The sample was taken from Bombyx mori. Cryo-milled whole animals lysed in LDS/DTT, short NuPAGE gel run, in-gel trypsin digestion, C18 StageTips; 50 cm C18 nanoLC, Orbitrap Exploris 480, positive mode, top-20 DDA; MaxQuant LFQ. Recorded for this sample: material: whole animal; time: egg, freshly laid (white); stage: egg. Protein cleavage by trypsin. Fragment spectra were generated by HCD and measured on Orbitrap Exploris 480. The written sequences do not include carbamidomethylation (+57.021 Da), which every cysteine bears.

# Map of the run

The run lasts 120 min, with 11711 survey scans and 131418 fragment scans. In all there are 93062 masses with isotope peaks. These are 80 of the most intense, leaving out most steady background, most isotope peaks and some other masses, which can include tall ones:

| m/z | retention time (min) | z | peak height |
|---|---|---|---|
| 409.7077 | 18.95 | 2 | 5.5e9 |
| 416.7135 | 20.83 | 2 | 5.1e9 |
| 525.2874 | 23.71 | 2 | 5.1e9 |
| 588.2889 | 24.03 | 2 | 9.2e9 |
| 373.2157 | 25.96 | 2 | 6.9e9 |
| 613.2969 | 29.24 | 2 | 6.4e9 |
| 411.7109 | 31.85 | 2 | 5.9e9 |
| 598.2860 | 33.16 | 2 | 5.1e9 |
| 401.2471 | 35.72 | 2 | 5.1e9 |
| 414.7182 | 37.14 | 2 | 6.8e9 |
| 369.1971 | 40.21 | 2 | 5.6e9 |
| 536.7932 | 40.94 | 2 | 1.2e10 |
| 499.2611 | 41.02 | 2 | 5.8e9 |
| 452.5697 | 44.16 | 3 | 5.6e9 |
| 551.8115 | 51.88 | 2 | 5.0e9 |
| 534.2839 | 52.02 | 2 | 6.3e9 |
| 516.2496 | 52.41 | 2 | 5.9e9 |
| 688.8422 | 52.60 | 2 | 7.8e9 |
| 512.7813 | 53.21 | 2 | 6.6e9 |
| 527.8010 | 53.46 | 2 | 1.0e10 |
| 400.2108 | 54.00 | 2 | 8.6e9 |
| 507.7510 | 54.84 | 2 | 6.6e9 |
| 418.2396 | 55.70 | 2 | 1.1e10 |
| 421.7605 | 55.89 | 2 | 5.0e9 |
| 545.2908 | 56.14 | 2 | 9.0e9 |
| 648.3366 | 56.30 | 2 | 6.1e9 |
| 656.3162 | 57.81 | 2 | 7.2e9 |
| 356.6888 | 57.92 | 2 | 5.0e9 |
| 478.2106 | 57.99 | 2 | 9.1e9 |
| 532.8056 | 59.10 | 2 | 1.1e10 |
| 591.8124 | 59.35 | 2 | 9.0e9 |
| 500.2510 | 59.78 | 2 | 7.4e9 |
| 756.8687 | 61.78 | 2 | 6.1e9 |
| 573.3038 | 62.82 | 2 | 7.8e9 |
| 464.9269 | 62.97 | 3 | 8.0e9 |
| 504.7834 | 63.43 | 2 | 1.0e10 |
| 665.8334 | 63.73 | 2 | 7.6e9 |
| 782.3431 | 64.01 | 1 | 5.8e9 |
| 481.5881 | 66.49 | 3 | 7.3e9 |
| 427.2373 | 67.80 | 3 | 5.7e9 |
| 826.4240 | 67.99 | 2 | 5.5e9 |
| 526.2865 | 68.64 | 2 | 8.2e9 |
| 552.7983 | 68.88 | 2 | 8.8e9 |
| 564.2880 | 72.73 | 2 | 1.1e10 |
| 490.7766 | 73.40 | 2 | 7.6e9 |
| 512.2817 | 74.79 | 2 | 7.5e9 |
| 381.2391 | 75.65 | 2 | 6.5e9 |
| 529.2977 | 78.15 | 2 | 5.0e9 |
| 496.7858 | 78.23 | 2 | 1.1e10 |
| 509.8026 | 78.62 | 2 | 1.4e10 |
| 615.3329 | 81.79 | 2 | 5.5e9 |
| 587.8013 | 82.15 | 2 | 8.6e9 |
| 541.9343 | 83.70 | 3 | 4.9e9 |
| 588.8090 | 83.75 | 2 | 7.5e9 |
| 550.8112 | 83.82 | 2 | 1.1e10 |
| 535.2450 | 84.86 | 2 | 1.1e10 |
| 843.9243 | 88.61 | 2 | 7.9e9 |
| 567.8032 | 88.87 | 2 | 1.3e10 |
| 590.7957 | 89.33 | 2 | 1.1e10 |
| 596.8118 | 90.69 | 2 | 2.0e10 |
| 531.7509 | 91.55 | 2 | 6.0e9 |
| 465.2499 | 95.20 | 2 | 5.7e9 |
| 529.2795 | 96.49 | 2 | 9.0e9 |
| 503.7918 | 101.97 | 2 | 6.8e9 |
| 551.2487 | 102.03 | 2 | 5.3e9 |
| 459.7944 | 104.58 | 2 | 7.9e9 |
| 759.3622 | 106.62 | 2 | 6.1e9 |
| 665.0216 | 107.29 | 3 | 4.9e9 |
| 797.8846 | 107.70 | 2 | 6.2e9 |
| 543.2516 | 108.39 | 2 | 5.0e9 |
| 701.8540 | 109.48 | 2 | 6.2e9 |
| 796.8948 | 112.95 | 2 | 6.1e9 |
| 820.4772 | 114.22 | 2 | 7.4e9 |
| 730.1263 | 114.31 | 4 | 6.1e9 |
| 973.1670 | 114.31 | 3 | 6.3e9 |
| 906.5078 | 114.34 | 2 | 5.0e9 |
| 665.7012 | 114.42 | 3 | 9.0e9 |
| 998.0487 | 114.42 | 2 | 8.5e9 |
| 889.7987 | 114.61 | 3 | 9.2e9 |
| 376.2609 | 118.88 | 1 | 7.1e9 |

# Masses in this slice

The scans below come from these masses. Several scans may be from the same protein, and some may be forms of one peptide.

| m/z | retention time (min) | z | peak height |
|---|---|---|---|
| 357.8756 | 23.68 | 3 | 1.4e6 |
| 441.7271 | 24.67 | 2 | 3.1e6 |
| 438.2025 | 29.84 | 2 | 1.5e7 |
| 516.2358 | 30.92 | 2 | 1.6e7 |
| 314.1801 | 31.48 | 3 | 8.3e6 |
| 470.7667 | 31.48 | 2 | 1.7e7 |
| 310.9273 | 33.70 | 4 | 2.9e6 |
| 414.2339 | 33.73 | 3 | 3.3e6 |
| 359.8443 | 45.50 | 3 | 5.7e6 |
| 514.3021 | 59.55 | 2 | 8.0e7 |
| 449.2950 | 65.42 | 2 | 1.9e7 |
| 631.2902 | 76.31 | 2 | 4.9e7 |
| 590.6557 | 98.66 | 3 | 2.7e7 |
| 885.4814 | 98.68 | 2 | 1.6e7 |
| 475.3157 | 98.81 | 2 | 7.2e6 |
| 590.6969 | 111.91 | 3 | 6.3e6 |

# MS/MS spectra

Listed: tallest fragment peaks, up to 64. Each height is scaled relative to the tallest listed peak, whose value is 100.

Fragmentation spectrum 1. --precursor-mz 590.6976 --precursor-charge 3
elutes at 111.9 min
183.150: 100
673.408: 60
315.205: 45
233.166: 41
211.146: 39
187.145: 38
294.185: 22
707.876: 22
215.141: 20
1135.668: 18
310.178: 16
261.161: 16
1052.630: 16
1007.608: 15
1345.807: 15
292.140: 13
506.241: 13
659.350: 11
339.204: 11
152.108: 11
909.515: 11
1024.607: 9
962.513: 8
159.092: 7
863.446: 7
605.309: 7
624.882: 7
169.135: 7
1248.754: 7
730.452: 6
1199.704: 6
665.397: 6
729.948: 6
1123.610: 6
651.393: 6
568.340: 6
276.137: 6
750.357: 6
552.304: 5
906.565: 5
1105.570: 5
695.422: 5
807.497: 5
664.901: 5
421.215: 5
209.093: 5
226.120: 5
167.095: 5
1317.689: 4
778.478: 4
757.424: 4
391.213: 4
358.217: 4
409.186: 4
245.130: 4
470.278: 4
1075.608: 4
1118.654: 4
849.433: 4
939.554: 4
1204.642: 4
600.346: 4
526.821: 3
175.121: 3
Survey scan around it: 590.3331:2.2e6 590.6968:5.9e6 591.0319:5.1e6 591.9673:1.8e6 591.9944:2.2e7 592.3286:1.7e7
Rank 1: LTPLPLQTVRPFIFK 0.99
From: Double-strand break repair protein (MRE11, Q9GZJ8)
Fragment assignments: 187.145 [a2] | 215.141 [b2] | 294.185 [y2] | 339.204 [int PLQ] | 358.217 [int PFI] | 568.340 [y9^2+] | 624.882 [y10^2+] | 651.393 [y5] | 664.901 [y11-17^2+] | 665.397 [y11-17^2+ 13C] | 673.408 [y11^2+] | 695.422 [int PLQTVR] | 729.948 [y12^2+] | 730.452 [b13-17^2+] | 778.478 [y13^2+] | 807.497 [y6] | 906.565 [y7] | 1007.608 [y8] | 1118.654 [y9-17] | 1135.668 [y9] | 1248.754 [y10] | 1345.807 [y11]

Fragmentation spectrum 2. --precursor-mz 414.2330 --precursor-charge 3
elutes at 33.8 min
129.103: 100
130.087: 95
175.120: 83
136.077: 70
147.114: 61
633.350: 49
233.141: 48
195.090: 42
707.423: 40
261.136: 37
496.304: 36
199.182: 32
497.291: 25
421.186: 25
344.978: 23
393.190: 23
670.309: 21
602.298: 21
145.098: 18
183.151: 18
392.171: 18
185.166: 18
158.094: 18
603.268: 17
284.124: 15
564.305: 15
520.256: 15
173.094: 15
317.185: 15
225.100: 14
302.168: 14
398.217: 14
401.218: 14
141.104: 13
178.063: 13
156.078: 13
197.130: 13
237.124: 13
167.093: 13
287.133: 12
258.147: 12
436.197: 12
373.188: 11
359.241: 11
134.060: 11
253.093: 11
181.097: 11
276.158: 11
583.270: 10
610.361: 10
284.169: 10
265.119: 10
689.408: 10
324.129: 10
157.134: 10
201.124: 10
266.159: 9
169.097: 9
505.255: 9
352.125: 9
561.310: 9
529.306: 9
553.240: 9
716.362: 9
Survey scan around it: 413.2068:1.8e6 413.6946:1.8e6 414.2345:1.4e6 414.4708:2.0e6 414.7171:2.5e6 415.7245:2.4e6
Rank 1: IPADHPLVGGHK 0.99
From: Coronin (A0A8R2HNR1)
Fragment assignments: 129.103 [y1-18] | 130.087 [y1-17] | 147.114 [y1] | 183.151 [a2] | 284.124 [int PAD] | 284.169 [y2] | 398.217 [y4] | 421.186 [int PADH] | 497.291 [y5] | 564.305 [y11^2+] | 707.423 [y7]

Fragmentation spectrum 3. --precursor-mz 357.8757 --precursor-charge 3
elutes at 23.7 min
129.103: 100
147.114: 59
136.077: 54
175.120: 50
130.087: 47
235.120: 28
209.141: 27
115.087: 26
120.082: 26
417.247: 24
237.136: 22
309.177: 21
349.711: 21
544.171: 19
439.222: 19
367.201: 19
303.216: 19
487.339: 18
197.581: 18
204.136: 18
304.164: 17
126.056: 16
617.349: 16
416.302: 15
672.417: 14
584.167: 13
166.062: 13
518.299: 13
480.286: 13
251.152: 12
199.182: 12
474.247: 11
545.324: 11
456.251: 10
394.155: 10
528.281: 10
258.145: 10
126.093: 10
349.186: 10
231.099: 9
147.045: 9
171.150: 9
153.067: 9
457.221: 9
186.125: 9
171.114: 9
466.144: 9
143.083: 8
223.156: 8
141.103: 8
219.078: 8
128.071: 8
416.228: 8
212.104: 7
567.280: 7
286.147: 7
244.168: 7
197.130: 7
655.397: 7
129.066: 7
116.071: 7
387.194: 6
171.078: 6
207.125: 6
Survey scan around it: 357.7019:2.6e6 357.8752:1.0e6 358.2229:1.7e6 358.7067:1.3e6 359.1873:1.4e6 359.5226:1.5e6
Rank 1: HVYGQALKR 0.99
From: Coronin (A0A8R2HNR1)
Fragment assignments: 136.077 [Imm-Y] | 175.120 [y1] | 209.141 [a2] | 237.136 [b2] | 303.216 [y2] | 416.302 [y3] | 457.221 [b4] | 487.339 [y4] | 567.280 [b5-18] | 655.397 [y6-17] | 672.417 [y6]

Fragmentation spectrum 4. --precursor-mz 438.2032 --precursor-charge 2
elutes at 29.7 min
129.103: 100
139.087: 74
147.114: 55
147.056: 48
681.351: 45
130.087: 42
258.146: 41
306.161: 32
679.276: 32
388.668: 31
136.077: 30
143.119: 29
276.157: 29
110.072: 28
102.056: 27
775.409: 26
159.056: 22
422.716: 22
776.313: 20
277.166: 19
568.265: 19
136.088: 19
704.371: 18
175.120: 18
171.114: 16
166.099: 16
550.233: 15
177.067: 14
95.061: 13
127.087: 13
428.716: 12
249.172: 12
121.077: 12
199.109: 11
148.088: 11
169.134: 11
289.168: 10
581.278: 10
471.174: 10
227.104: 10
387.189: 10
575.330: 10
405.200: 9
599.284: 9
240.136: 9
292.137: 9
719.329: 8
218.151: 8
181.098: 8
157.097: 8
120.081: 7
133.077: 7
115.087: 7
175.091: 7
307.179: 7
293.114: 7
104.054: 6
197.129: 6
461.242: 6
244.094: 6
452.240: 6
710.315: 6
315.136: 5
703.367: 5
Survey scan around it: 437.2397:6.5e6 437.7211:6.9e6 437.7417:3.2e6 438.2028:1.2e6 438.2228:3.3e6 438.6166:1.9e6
Rank 1: VPEEDMR 0.90
From: T-complex protein 1 subunit eta (A0A8R2APR7)
Fragment assignments: 102.056 [Imm-E] | 104.054 [Imm-M] | 169.134 [a2] | 175.120 [y1] | 197.129 [b2] | 306.161 [y2] | 388.668 [y6^2+] | 550.233 [y4] | 679.276 [y5]

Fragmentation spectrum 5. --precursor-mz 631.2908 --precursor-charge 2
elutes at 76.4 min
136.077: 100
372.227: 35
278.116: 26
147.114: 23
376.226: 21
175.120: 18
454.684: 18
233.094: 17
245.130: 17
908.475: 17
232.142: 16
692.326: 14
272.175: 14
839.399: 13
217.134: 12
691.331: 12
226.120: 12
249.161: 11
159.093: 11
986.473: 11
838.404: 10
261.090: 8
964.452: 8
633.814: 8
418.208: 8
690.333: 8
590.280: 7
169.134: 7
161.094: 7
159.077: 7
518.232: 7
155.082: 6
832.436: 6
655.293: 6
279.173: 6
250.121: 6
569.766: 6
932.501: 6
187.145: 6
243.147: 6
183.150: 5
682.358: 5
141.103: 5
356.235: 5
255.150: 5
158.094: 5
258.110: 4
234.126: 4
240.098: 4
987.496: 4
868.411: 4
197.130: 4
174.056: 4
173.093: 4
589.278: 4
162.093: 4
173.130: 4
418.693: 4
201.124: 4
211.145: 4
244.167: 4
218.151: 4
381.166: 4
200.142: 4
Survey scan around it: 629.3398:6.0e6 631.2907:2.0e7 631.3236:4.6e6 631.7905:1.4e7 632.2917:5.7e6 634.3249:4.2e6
Rank 1: YNFFTGCPGAK 0.99
From: T-complex protein 1 subunit eta (A0A8R2APR7)
Fragment assignments: 136.077 [Imm-Y] | 147.114 [y1] | 200.142 [y2-18] | 201.124 [y2-17] | 218.151 [y2] | 226.120 [int PGA] | 250.121 [a2] | 261.090 [b2-17] | 278.116 [b2] | 372.227 [y4] | 589.278 [y6] | 655.293 [b5-18] | 690.333 [y7]

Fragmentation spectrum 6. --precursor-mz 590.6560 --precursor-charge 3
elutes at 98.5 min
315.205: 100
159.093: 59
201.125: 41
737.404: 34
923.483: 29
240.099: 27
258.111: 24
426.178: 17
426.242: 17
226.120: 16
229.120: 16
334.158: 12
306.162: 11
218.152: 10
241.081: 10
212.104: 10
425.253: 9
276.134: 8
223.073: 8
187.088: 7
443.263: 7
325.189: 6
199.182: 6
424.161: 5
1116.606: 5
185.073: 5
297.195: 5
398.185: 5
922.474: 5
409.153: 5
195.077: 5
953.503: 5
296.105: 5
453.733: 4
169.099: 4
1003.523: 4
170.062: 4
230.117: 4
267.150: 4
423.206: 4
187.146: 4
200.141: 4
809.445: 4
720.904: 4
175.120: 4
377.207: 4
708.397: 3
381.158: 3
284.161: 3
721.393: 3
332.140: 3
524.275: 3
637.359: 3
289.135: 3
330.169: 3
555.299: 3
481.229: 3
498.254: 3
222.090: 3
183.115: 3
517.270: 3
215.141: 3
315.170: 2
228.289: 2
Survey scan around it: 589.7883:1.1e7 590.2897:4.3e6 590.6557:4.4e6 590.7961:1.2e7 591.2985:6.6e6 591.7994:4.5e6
Rank 1: DLTPQVLGHTALFTEK 0.90
From: T-complex protein 1 subunit eta (A0A8R2APR7)
Fragment assignments: 201.125 [a2] | 229.120 [b2] | 330.169 [b3] | 377.207 [y3] | 524.275 [y4] | 637.359 [y5] | 708.397 [y6] | 720.904 [y13^2+] | 809.445 [y7] | 1003.523 [y9] | 1116.606 [y10]

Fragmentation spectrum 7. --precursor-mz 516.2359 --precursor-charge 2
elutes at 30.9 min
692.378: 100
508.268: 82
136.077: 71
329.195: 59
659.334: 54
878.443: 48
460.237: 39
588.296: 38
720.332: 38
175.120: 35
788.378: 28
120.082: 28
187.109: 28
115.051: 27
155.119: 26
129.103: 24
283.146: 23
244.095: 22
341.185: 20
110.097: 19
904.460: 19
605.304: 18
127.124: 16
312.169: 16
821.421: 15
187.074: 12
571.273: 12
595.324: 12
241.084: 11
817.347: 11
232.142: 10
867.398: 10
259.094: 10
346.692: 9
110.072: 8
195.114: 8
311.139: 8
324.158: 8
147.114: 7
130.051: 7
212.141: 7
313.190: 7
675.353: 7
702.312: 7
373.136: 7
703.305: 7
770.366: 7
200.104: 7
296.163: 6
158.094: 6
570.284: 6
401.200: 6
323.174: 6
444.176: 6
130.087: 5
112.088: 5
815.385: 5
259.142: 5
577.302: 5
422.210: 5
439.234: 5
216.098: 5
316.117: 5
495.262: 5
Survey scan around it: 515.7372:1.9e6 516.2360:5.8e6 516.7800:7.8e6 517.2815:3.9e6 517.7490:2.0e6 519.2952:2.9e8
Rank 1: GGEEAQMPGR 0.99
From: T-complex protein 1 subunit eta (A0A8R2APR7)
Fragment assignments: 112.088 [Imm-R-17] | 115.051 [b2] | 158.094 [y1-17] | 175.120 [y1] | 216.098 [a3] | 232.142 [y2] | 244.095 [b3] | 312.169 [y3-17] | 316.117 [int GEE] | 329.195 [y3] | 373.136 [b4] | 444.176 [b5] | 460.237 [y4] | 571.273 [y5-17] | 588.296 [y5] | 659.334 [y6] | 770.366 [y7-18] | 788.378 [y7]

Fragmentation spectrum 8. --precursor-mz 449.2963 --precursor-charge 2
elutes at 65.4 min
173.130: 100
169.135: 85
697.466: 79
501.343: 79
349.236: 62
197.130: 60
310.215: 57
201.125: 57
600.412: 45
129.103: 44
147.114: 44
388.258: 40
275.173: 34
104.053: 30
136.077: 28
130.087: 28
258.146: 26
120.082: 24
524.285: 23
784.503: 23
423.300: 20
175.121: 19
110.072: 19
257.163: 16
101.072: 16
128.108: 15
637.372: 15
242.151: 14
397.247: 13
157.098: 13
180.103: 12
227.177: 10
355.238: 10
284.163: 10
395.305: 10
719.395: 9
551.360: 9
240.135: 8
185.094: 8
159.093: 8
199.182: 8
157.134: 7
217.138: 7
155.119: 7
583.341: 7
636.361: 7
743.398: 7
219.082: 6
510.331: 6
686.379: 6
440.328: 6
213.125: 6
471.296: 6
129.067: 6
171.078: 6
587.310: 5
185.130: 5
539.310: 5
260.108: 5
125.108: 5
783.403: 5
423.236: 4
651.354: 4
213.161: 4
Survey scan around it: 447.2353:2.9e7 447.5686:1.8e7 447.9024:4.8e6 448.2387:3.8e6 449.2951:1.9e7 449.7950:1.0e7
Rank 1: ISPVLLQK 0.99
From: Double-strand break repair protein (MRE11, Q9GZJ8)
Fragment assignments: 101.072 [Imm-Q] | 129.103 [y1-18] | 130.087 [y1-17] | 147.114 [y1] | 157.098 [int SP-28] | 169.135 [int PV-28] | 173.130 [a2] | 185.094 [int SP] | 197.130 [int PV] | 199.182 [int LL-28] | 201.125 [b2] | 213.161 [int VL] | 227.177 [int LL] | 242.151 [int LQ] | 257.163 [y2-18] | 258.146 [y2-17] | 275.173 [y2] | 284.163 [int SPV] | 310.215 [int PVL] | 349.236 [y6^2+] | 355.238 [int LLQ] | 388.258 [y3] | 397.247 [b4] | 423.300 [int PVLL] | 501.343 [y4] | 510.331 [b5] | 551.360 [int PVLLQ] | 600.412 [y5] | 697.466 [y6] | 784.503 [y7]

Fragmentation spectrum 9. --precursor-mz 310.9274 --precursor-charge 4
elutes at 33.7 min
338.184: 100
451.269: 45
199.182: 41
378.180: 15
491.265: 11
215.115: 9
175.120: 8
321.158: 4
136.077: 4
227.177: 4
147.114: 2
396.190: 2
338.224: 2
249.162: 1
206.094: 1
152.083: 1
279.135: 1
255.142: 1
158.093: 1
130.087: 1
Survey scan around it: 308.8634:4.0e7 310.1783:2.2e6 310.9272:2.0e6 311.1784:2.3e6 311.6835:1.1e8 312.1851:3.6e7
Rank 1: IPADHPLVGGHK 0.60; alternatively something else 0.40
From: Coronin (A0A8R2HNR1), if the peptide is right
Fragment assignments: 130.087 [y1-17] | 147.114 [y1]

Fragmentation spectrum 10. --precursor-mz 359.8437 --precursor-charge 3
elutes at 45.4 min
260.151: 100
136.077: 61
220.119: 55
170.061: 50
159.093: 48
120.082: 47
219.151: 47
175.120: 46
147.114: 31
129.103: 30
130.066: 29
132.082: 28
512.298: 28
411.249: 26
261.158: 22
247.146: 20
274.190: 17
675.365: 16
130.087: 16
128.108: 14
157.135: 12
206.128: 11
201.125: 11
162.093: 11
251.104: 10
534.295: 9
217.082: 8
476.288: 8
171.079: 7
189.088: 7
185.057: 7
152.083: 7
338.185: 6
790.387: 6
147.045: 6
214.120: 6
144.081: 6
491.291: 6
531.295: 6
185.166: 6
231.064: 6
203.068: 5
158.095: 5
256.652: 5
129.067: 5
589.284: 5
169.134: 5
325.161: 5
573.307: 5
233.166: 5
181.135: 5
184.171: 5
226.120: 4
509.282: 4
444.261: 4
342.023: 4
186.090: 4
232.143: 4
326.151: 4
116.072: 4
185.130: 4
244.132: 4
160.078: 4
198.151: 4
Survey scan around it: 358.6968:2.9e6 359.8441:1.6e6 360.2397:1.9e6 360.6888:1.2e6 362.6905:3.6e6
Rank 1: WTDYTHVR 0.99
From: Double-strand break repair protein (MRE11, Q9GZJ8)
Fragment assignments: 136.077 [Imm-Y] | 158.095 [y1-17] | 159.093 [Imm-W] | 175.120 [y1] | 206.128 [y3^2+] | 256.652 [y4^2+] | 274.190 [y2] | 338.185 [y5^2+] | 411.249 [y3] | 512.298 [y4] | 675.365 [y5] | 790.387 [y6]

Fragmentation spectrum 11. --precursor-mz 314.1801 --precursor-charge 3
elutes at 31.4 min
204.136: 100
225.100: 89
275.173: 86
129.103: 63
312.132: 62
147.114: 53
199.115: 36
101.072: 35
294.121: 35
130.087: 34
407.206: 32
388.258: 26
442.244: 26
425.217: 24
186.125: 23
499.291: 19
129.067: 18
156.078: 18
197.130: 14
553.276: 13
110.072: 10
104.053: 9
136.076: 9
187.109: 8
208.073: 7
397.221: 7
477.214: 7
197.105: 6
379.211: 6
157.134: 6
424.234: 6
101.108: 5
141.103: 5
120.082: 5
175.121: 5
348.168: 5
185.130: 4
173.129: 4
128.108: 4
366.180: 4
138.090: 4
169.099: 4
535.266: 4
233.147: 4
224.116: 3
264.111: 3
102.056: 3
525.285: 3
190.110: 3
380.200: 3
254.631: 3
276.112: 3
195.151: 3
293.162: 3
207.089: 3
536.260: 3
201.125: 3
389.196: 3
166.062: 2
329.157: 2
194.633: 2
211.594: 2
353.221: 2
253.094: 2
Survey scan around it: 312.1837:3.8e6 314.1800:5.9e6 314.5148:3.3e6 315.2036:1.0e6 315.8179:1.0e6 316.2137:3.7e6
Rank 1: SHSLQLAGK 0.99
From: T-complex protein 1 subunit eta (A0A8R2APR7)
Fragment assignments: 101.072 [Imm-Q] | 101.108 [Imm-K] | 110.072 [Imm-H] | 129.067 [int AG] | 129.103 [y1-18] | 130.087 [y1-17] | 138.090 [y3^2+] | 147.114 [y1] | 157.134 [int LA-28] | 173.129 [int SL-28] | 185.130 [int LA] | 186.125 [y2-18] | 187.109 [y2-17] | 194.633 [y4^2+] | 197.105 [a2] | 201.125 [int SL] | 204.136 [y2] | 207.089 [b2-18] | 225.100 [b2] | 275.173 [y3] | 294.121 [b3-18] | 312.132 [b3] | 388.258 [y4] | 389.196 [b8-17^2+] | 397.221 [a4] | 407.206 [b4-18] | 425.217 [b4] | 499.291 [y5-17] | 525.285 [a5] | 535.266 [b5-18] | 553.276 [b5]

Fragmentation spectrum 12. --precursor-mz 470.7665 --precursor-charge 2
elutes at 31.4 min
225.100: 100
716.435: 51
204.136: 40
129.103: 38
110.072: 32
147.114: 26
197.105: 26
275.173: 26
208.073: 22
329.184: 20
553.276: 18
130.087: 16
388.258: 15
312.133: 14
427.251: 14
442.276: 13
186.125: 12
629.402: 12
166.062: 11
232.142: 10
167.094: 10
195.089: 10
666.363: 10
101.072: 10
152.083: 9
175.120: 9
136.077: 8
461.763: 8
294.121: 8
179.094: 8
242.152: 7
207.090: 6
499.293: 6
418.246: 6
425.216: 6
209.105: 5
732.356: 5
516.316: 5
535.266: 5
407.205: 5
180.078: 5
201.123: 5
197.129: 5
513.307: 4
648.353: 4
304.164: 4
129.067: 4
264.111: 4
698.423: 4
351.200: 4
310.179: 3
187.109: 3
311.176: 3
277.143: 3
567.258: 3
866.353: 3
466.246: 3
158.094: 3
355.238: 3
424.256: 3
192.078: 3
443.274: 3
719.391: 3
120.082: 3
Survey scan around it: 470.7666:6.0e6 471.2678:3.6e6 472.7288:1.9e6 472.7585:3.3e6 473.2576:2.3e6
Same neutral mass as scan 11, at another charge and at about the same time. The peaks in common include scan 11's b2, b3, b4, b5, y1, y2, y3 and y4.
Rank 1: SHSLQLAGK 0.99
From: T-complex protein 1 subunit eta (A0A8R2APR7)
Fragment assignments: 101.072 [Imm-Q] | 110.072 [Imm-H] | 129.067 [int AG] | 129.103 [y1-18] | 130.087 [y1-17] | 147.114 [y1] | 186.125 [y2-18] | 187.109 [y2-17] | 197.105 [a2] | 201.123 [int SL] | 204.136 [y2] | 207.090 [b2-18] | 225.100 [b2] | 242.152 [int LQ] | 275.173 [y3] | 277.143 [b5^2+] | 294.121 [b3-18] | 311.176 [int SLQ-18] | 312.133 [b3] | 329.184 [int SLQ] | 355.238 [int LQL] | 388.258 [y4] | 407.205 [b4-18] | 418.246 [y8-18^2+] | 425.216 [b4] | 427.251 [y8^2+] | 461.763 [precursor-18^2+] | 466.246 [int HSLQ] | 499.293 [y5-17] | 516.316 [y5] | 535.266 [b5-18] | 553.276 [b5] | 629.402 [y6] | 648.353 [b6-18] | 666.363 [b6] | 698.423 [y7-18] | 716.435 [y7] | 719.391 [b7-18]

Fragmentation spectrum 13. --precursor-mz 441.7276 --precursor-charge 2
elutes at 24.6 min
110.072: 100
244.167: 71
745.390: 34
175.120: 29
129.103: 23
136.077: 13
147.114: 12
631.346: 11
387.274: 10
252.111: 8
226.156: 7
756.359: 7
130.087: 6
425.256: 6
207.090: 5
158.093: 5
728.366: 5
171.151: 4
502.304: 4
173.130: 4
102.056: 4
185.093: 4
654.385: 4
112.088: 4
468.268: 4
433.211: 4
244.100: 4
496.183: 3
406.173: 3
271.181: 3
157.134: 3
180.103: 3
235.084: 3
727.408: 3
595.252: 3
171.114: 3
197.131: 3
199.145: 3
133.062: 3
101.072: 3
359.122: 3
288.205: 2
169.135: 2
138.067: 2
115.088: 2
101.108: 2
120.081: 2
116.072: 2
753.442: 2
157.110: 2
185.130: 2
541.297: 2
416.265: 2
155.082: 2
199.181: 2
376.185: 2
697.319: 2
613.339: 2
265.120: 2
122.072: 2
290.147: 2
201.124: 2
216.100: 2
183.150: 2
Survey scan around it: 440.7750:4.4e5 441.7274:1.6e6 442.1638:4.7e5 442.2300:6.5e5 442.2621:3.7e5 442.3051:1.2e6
Rank 1: HNEDVLR 0.99
From: Double-strand break repair protein (MRE11, Q9GZJ8)
Fragment assignments: 102.056 [Imm-E] | 110.072 [Imm-H] | 112.088 [Imm-R-17] | 157.110 [y1-18] | 158.093 [y1-17] | 175.120 [y1] | 235.084 [b2-17] | 252.111 [b2] | 271.181 [y2-17] | 288.205 [y2] | 359.122 [int NED] | 387.274 [y3] | 433.211 [precursor-17^2+] | 496.183 [b4] | 502.304 [y4] | 595.252 [b5] | 613.339 [y5-18] | 631.346 [y5] | 728.366 [y6-17] | 745.390 [y6]

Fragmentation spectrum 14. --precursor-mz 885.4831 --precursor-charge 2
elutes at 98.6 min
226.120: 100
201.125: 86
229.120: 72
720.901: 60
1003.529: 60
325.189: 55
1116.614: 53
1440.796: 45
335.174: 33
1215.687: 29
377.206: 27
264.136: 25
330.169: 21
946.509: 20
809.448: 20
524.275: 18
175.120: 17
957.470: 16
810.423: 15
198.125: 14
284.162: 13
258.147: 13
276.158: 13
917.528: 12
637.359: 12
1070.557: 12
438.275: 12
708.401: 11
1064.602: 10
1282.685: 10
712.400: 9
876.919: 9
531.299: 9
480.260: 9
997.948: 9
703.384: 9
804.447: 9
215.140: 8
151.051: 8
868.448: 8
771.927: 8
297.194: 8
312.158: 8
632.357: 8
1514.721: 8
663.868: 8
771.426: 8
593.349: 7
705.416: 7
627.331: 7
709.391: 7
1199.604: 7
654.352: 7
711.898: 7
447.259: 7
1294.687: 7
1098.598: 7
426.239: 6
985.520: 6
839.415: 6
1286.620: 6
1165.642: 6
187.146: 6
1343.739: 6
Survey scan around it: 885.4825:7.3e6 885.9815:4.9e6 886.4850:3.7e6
Same neutral mass as scan 6, in a different charge state and at about the same time. The peaks in common include that scan's y3, y4, y5, y6, y7, y9, y10 and y13^2+.
Rank 1: DLTPQVLGHTALFTEK 0.99
From: T-complex protein 1 subunit eta (A0A8R2APR7)
Fragment assignments: 187.146 [int LT-28] | 198.125 [int PQ-28] | 201.125 [a2] | 215.140 [int LT] | 226.120 [int PQ] | 229.120 [b2] | 258.147 [y2-18] | 276.158 [y2] | 312.158 [b3-18] | 325.189 [int PQV] | 330.169 [b3] | 377.206 [y3] | 426.239 [int TPQV] | 438.275 [int PQVL] | 524.275 [y4] | 632.357 [int PQVLGH] | 637.359 [y5] | 654.352 [b6] | 663.868 [y12-17^2+] | 708.401 [y6] | 711.898 [y13-18^2+] | 712.400 [y13-18^2+ 13C] | 720.901 [y13^2+] | 771.426 [y14^2+] | 771.927 [y14^2+ 13C] | 809.448 [y7] | 946.509 [y8] | 985.520 [y9-18] | 1003.529 [y9] | 1098.598 [y10-18] | 1116.614 [y10] | 1215.687 [y11] | 1343.739 [y12] | 1440.796 [y13]

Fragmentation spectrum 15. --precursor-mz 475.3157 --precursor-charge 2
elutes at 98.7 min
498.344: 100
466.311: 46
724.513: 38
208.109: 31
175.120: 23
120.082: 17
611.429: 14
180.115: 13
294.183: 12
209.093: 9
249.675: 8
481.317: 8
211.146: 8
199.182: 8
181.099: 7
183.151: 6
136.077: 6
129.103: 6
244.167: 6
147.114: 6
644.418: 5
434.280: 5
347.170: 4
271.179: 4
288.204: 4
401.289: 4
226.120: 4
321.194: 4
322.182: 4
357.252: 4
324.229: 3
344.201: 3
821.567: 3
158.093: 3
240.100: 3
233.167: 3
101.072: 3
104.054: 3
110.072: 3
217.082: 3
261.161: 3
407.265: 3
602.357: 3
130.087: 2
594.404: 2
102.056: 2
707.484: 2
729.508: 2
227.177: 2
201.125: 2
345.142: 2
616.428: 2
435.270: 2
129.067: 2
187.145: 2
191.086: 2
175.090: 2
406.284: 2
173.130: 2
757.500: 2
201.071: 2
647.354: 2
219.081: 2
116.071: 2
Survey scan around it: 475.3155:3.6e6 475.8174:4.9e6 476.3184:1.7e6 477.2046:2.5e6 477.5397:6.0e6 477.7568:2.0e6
Rank 1: QPLLPLIR 0.99
From: Double-strand break repair protein (MRE11, Q9GZJ8)
Fragment assignments: 101.072 [a1] | 158.093 [y1-17] | 175.120 [y1] | 183.151 [int PL-28] | 199.182 [int LL-28] | 208.109 [b2-18] | 209.093 [b2-17] | 211.146 [int PL] | 226.120 [b2] | 227.177 [int LL] | 249.675 [y4^2+] | 271.179 [y2-17] | 288.204 [y2] | 321.194 [b3-18] | 322.182 [b3-17] | 324.229 [int PLL] | 401.289 [y3] | 434.280 [b4-18] | 466.311 [precursor-18^2+] | 481.317 [y4-17] | 498.344 [y4] | 594.404 [y5-17] | 611.429 [y5] | 644.418 [b6-18] | 707.484 [y6-17] | 724.513 [y6] | 757.500 [b7-18] | 821.567 [y7]

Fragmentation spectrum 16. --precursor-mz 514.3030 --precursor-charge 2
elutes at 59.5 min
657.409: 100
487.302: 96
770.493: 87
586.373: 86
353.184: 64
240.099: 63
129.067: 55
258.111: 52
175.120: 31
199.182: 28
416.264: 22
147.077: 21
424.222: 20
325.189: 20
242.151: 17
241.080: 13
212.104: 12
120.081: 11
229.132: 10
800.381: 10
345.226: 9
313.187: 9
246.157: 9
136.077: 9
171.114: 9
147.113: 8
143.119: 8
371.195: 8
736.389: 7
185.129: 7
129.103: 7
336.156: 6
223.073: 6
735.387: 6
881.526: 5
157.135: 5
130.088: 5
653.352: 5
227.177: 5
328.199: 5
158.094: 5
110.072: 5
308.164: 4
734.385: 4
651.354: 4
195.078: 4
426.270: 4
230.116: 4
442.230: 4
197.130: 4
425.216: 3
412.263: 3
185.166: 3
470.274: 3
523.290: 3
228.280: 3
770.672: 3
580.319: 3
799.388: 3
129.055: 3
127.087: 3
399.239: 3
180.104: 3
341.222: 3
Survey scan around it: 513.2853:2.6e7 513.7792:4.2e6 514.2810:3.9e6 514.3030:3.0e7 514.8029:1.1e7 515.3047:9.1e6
Rank 1: EQLAVAAVAR 0.99
From: T-complex protein 1 subunit eta (A0A8R2APR7)
Fragment assignments: 143.119 [int AV-28] | 157.135 [int LA-28] | 158.094 [y1-17] | 171.114 [int AV] | 175.120 [y1] | 185.129 [int LA] | 229.132 [y2-17] | 230.116 [a2] | 240.099 [b2-18] | 242.151 [int QL] | 246.157 [y2] | 258.111 [b2] | 313.187 [int QLA] | 328.199 [y3-17] | 341.222 [int VAAV] | 345.226 [y3] | 353.184 [b3-18] | 371.195 [b3] | 399.239 [y4-17] | 416.264 [y4] | 424.222 [b4-18] | 442.230 [b4] | 470.274 [y5-17] | 487.302 [y5] | 523.290 [b5-18] | 586.373 [y6] | 657.409 [y7] | 770.493 [y8] | 881.526 [y9-17]

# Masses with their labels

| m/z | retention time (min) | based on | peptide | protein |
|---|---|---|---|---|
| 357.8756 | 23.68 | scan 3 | HVYGQALKR | Coronin (A0A8R2HNR1) |
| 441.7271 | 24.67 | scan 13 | HNEDVLR | MRE11 |
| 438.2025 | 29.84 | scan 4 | VPEEDMR | T-complex protein 1 subunit eta (A0A8R2APR7) |
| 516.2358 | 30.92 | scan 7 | GGEEAQMPGR | T-complex protein 1 subunit eta (A0A8R2APR7) |
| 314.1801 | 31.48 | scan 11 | SHSLQLAGK | T-complex protein 1 subunit eta (A0A8R2APR7) |
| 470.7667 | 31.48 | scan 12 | SHSLQLAGK | T-complex protein 1 subunit eta (A0A8R2APR7) |
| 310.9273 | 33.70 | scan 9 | IPADHPLVGGHK (uncertain) | Coronin (A0A8R2HNR1), if the peptide is right |
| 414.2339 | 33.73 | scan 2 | IPADHPLVGGHK | Coronin (A0A8R2HNR1) |
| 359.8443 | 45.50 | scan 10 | WTDYTHVR | MRE11 |
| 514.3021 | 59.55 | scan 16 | EQLAVAAVAR | T-complex protein 1 subunit eta (A0A8R2APR7) |
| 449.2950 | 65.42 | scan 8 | ISPVLLQK | MRE11 |
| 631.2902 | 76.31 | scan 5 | YNFFTGCPGAK | T-complex protein 1 subunit eta (A0A8R2APR7) |
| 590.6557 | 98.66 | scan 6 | DLTPQVLGHTALFTEK | T-complex protein 1 subunit eta (A0A8R2APR7) |
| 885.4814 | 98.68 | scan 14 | DLTPQVLGHTALFTEK | T-complex protein 1 subunit eta (A0A8R2APR7) |
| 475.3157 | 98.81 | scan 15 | QPLLPLIR | MRE11 |
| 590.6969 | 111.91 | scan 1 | LTPLPLQTVRPFIFK | MRE11 |

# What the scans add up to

- Scans 1, 8, 10, 13 and 15: 5 peptides of Double-strand break repair protein (MRE11, Q9GZJ8). These scans cover residues 154-169, 295-309, 354-361 and 461-467 of its 610 residues.
- Scans 2 and 3: 2 peptides of Coronin (A0A8R2HNR1). These scans cover residues 73-81 and 130-141 of its 587 residues. Scan 9 may belong here too.
- Scans 4, 5, 6, 7, 11, 12, 14 and 16: 6 peptides of T-complex protein 1 subunit eta (A0A8R2APR7). These scans cover residues 314-320, 336-351, 358-368, 422-440 and 525-534 of its 542 residues.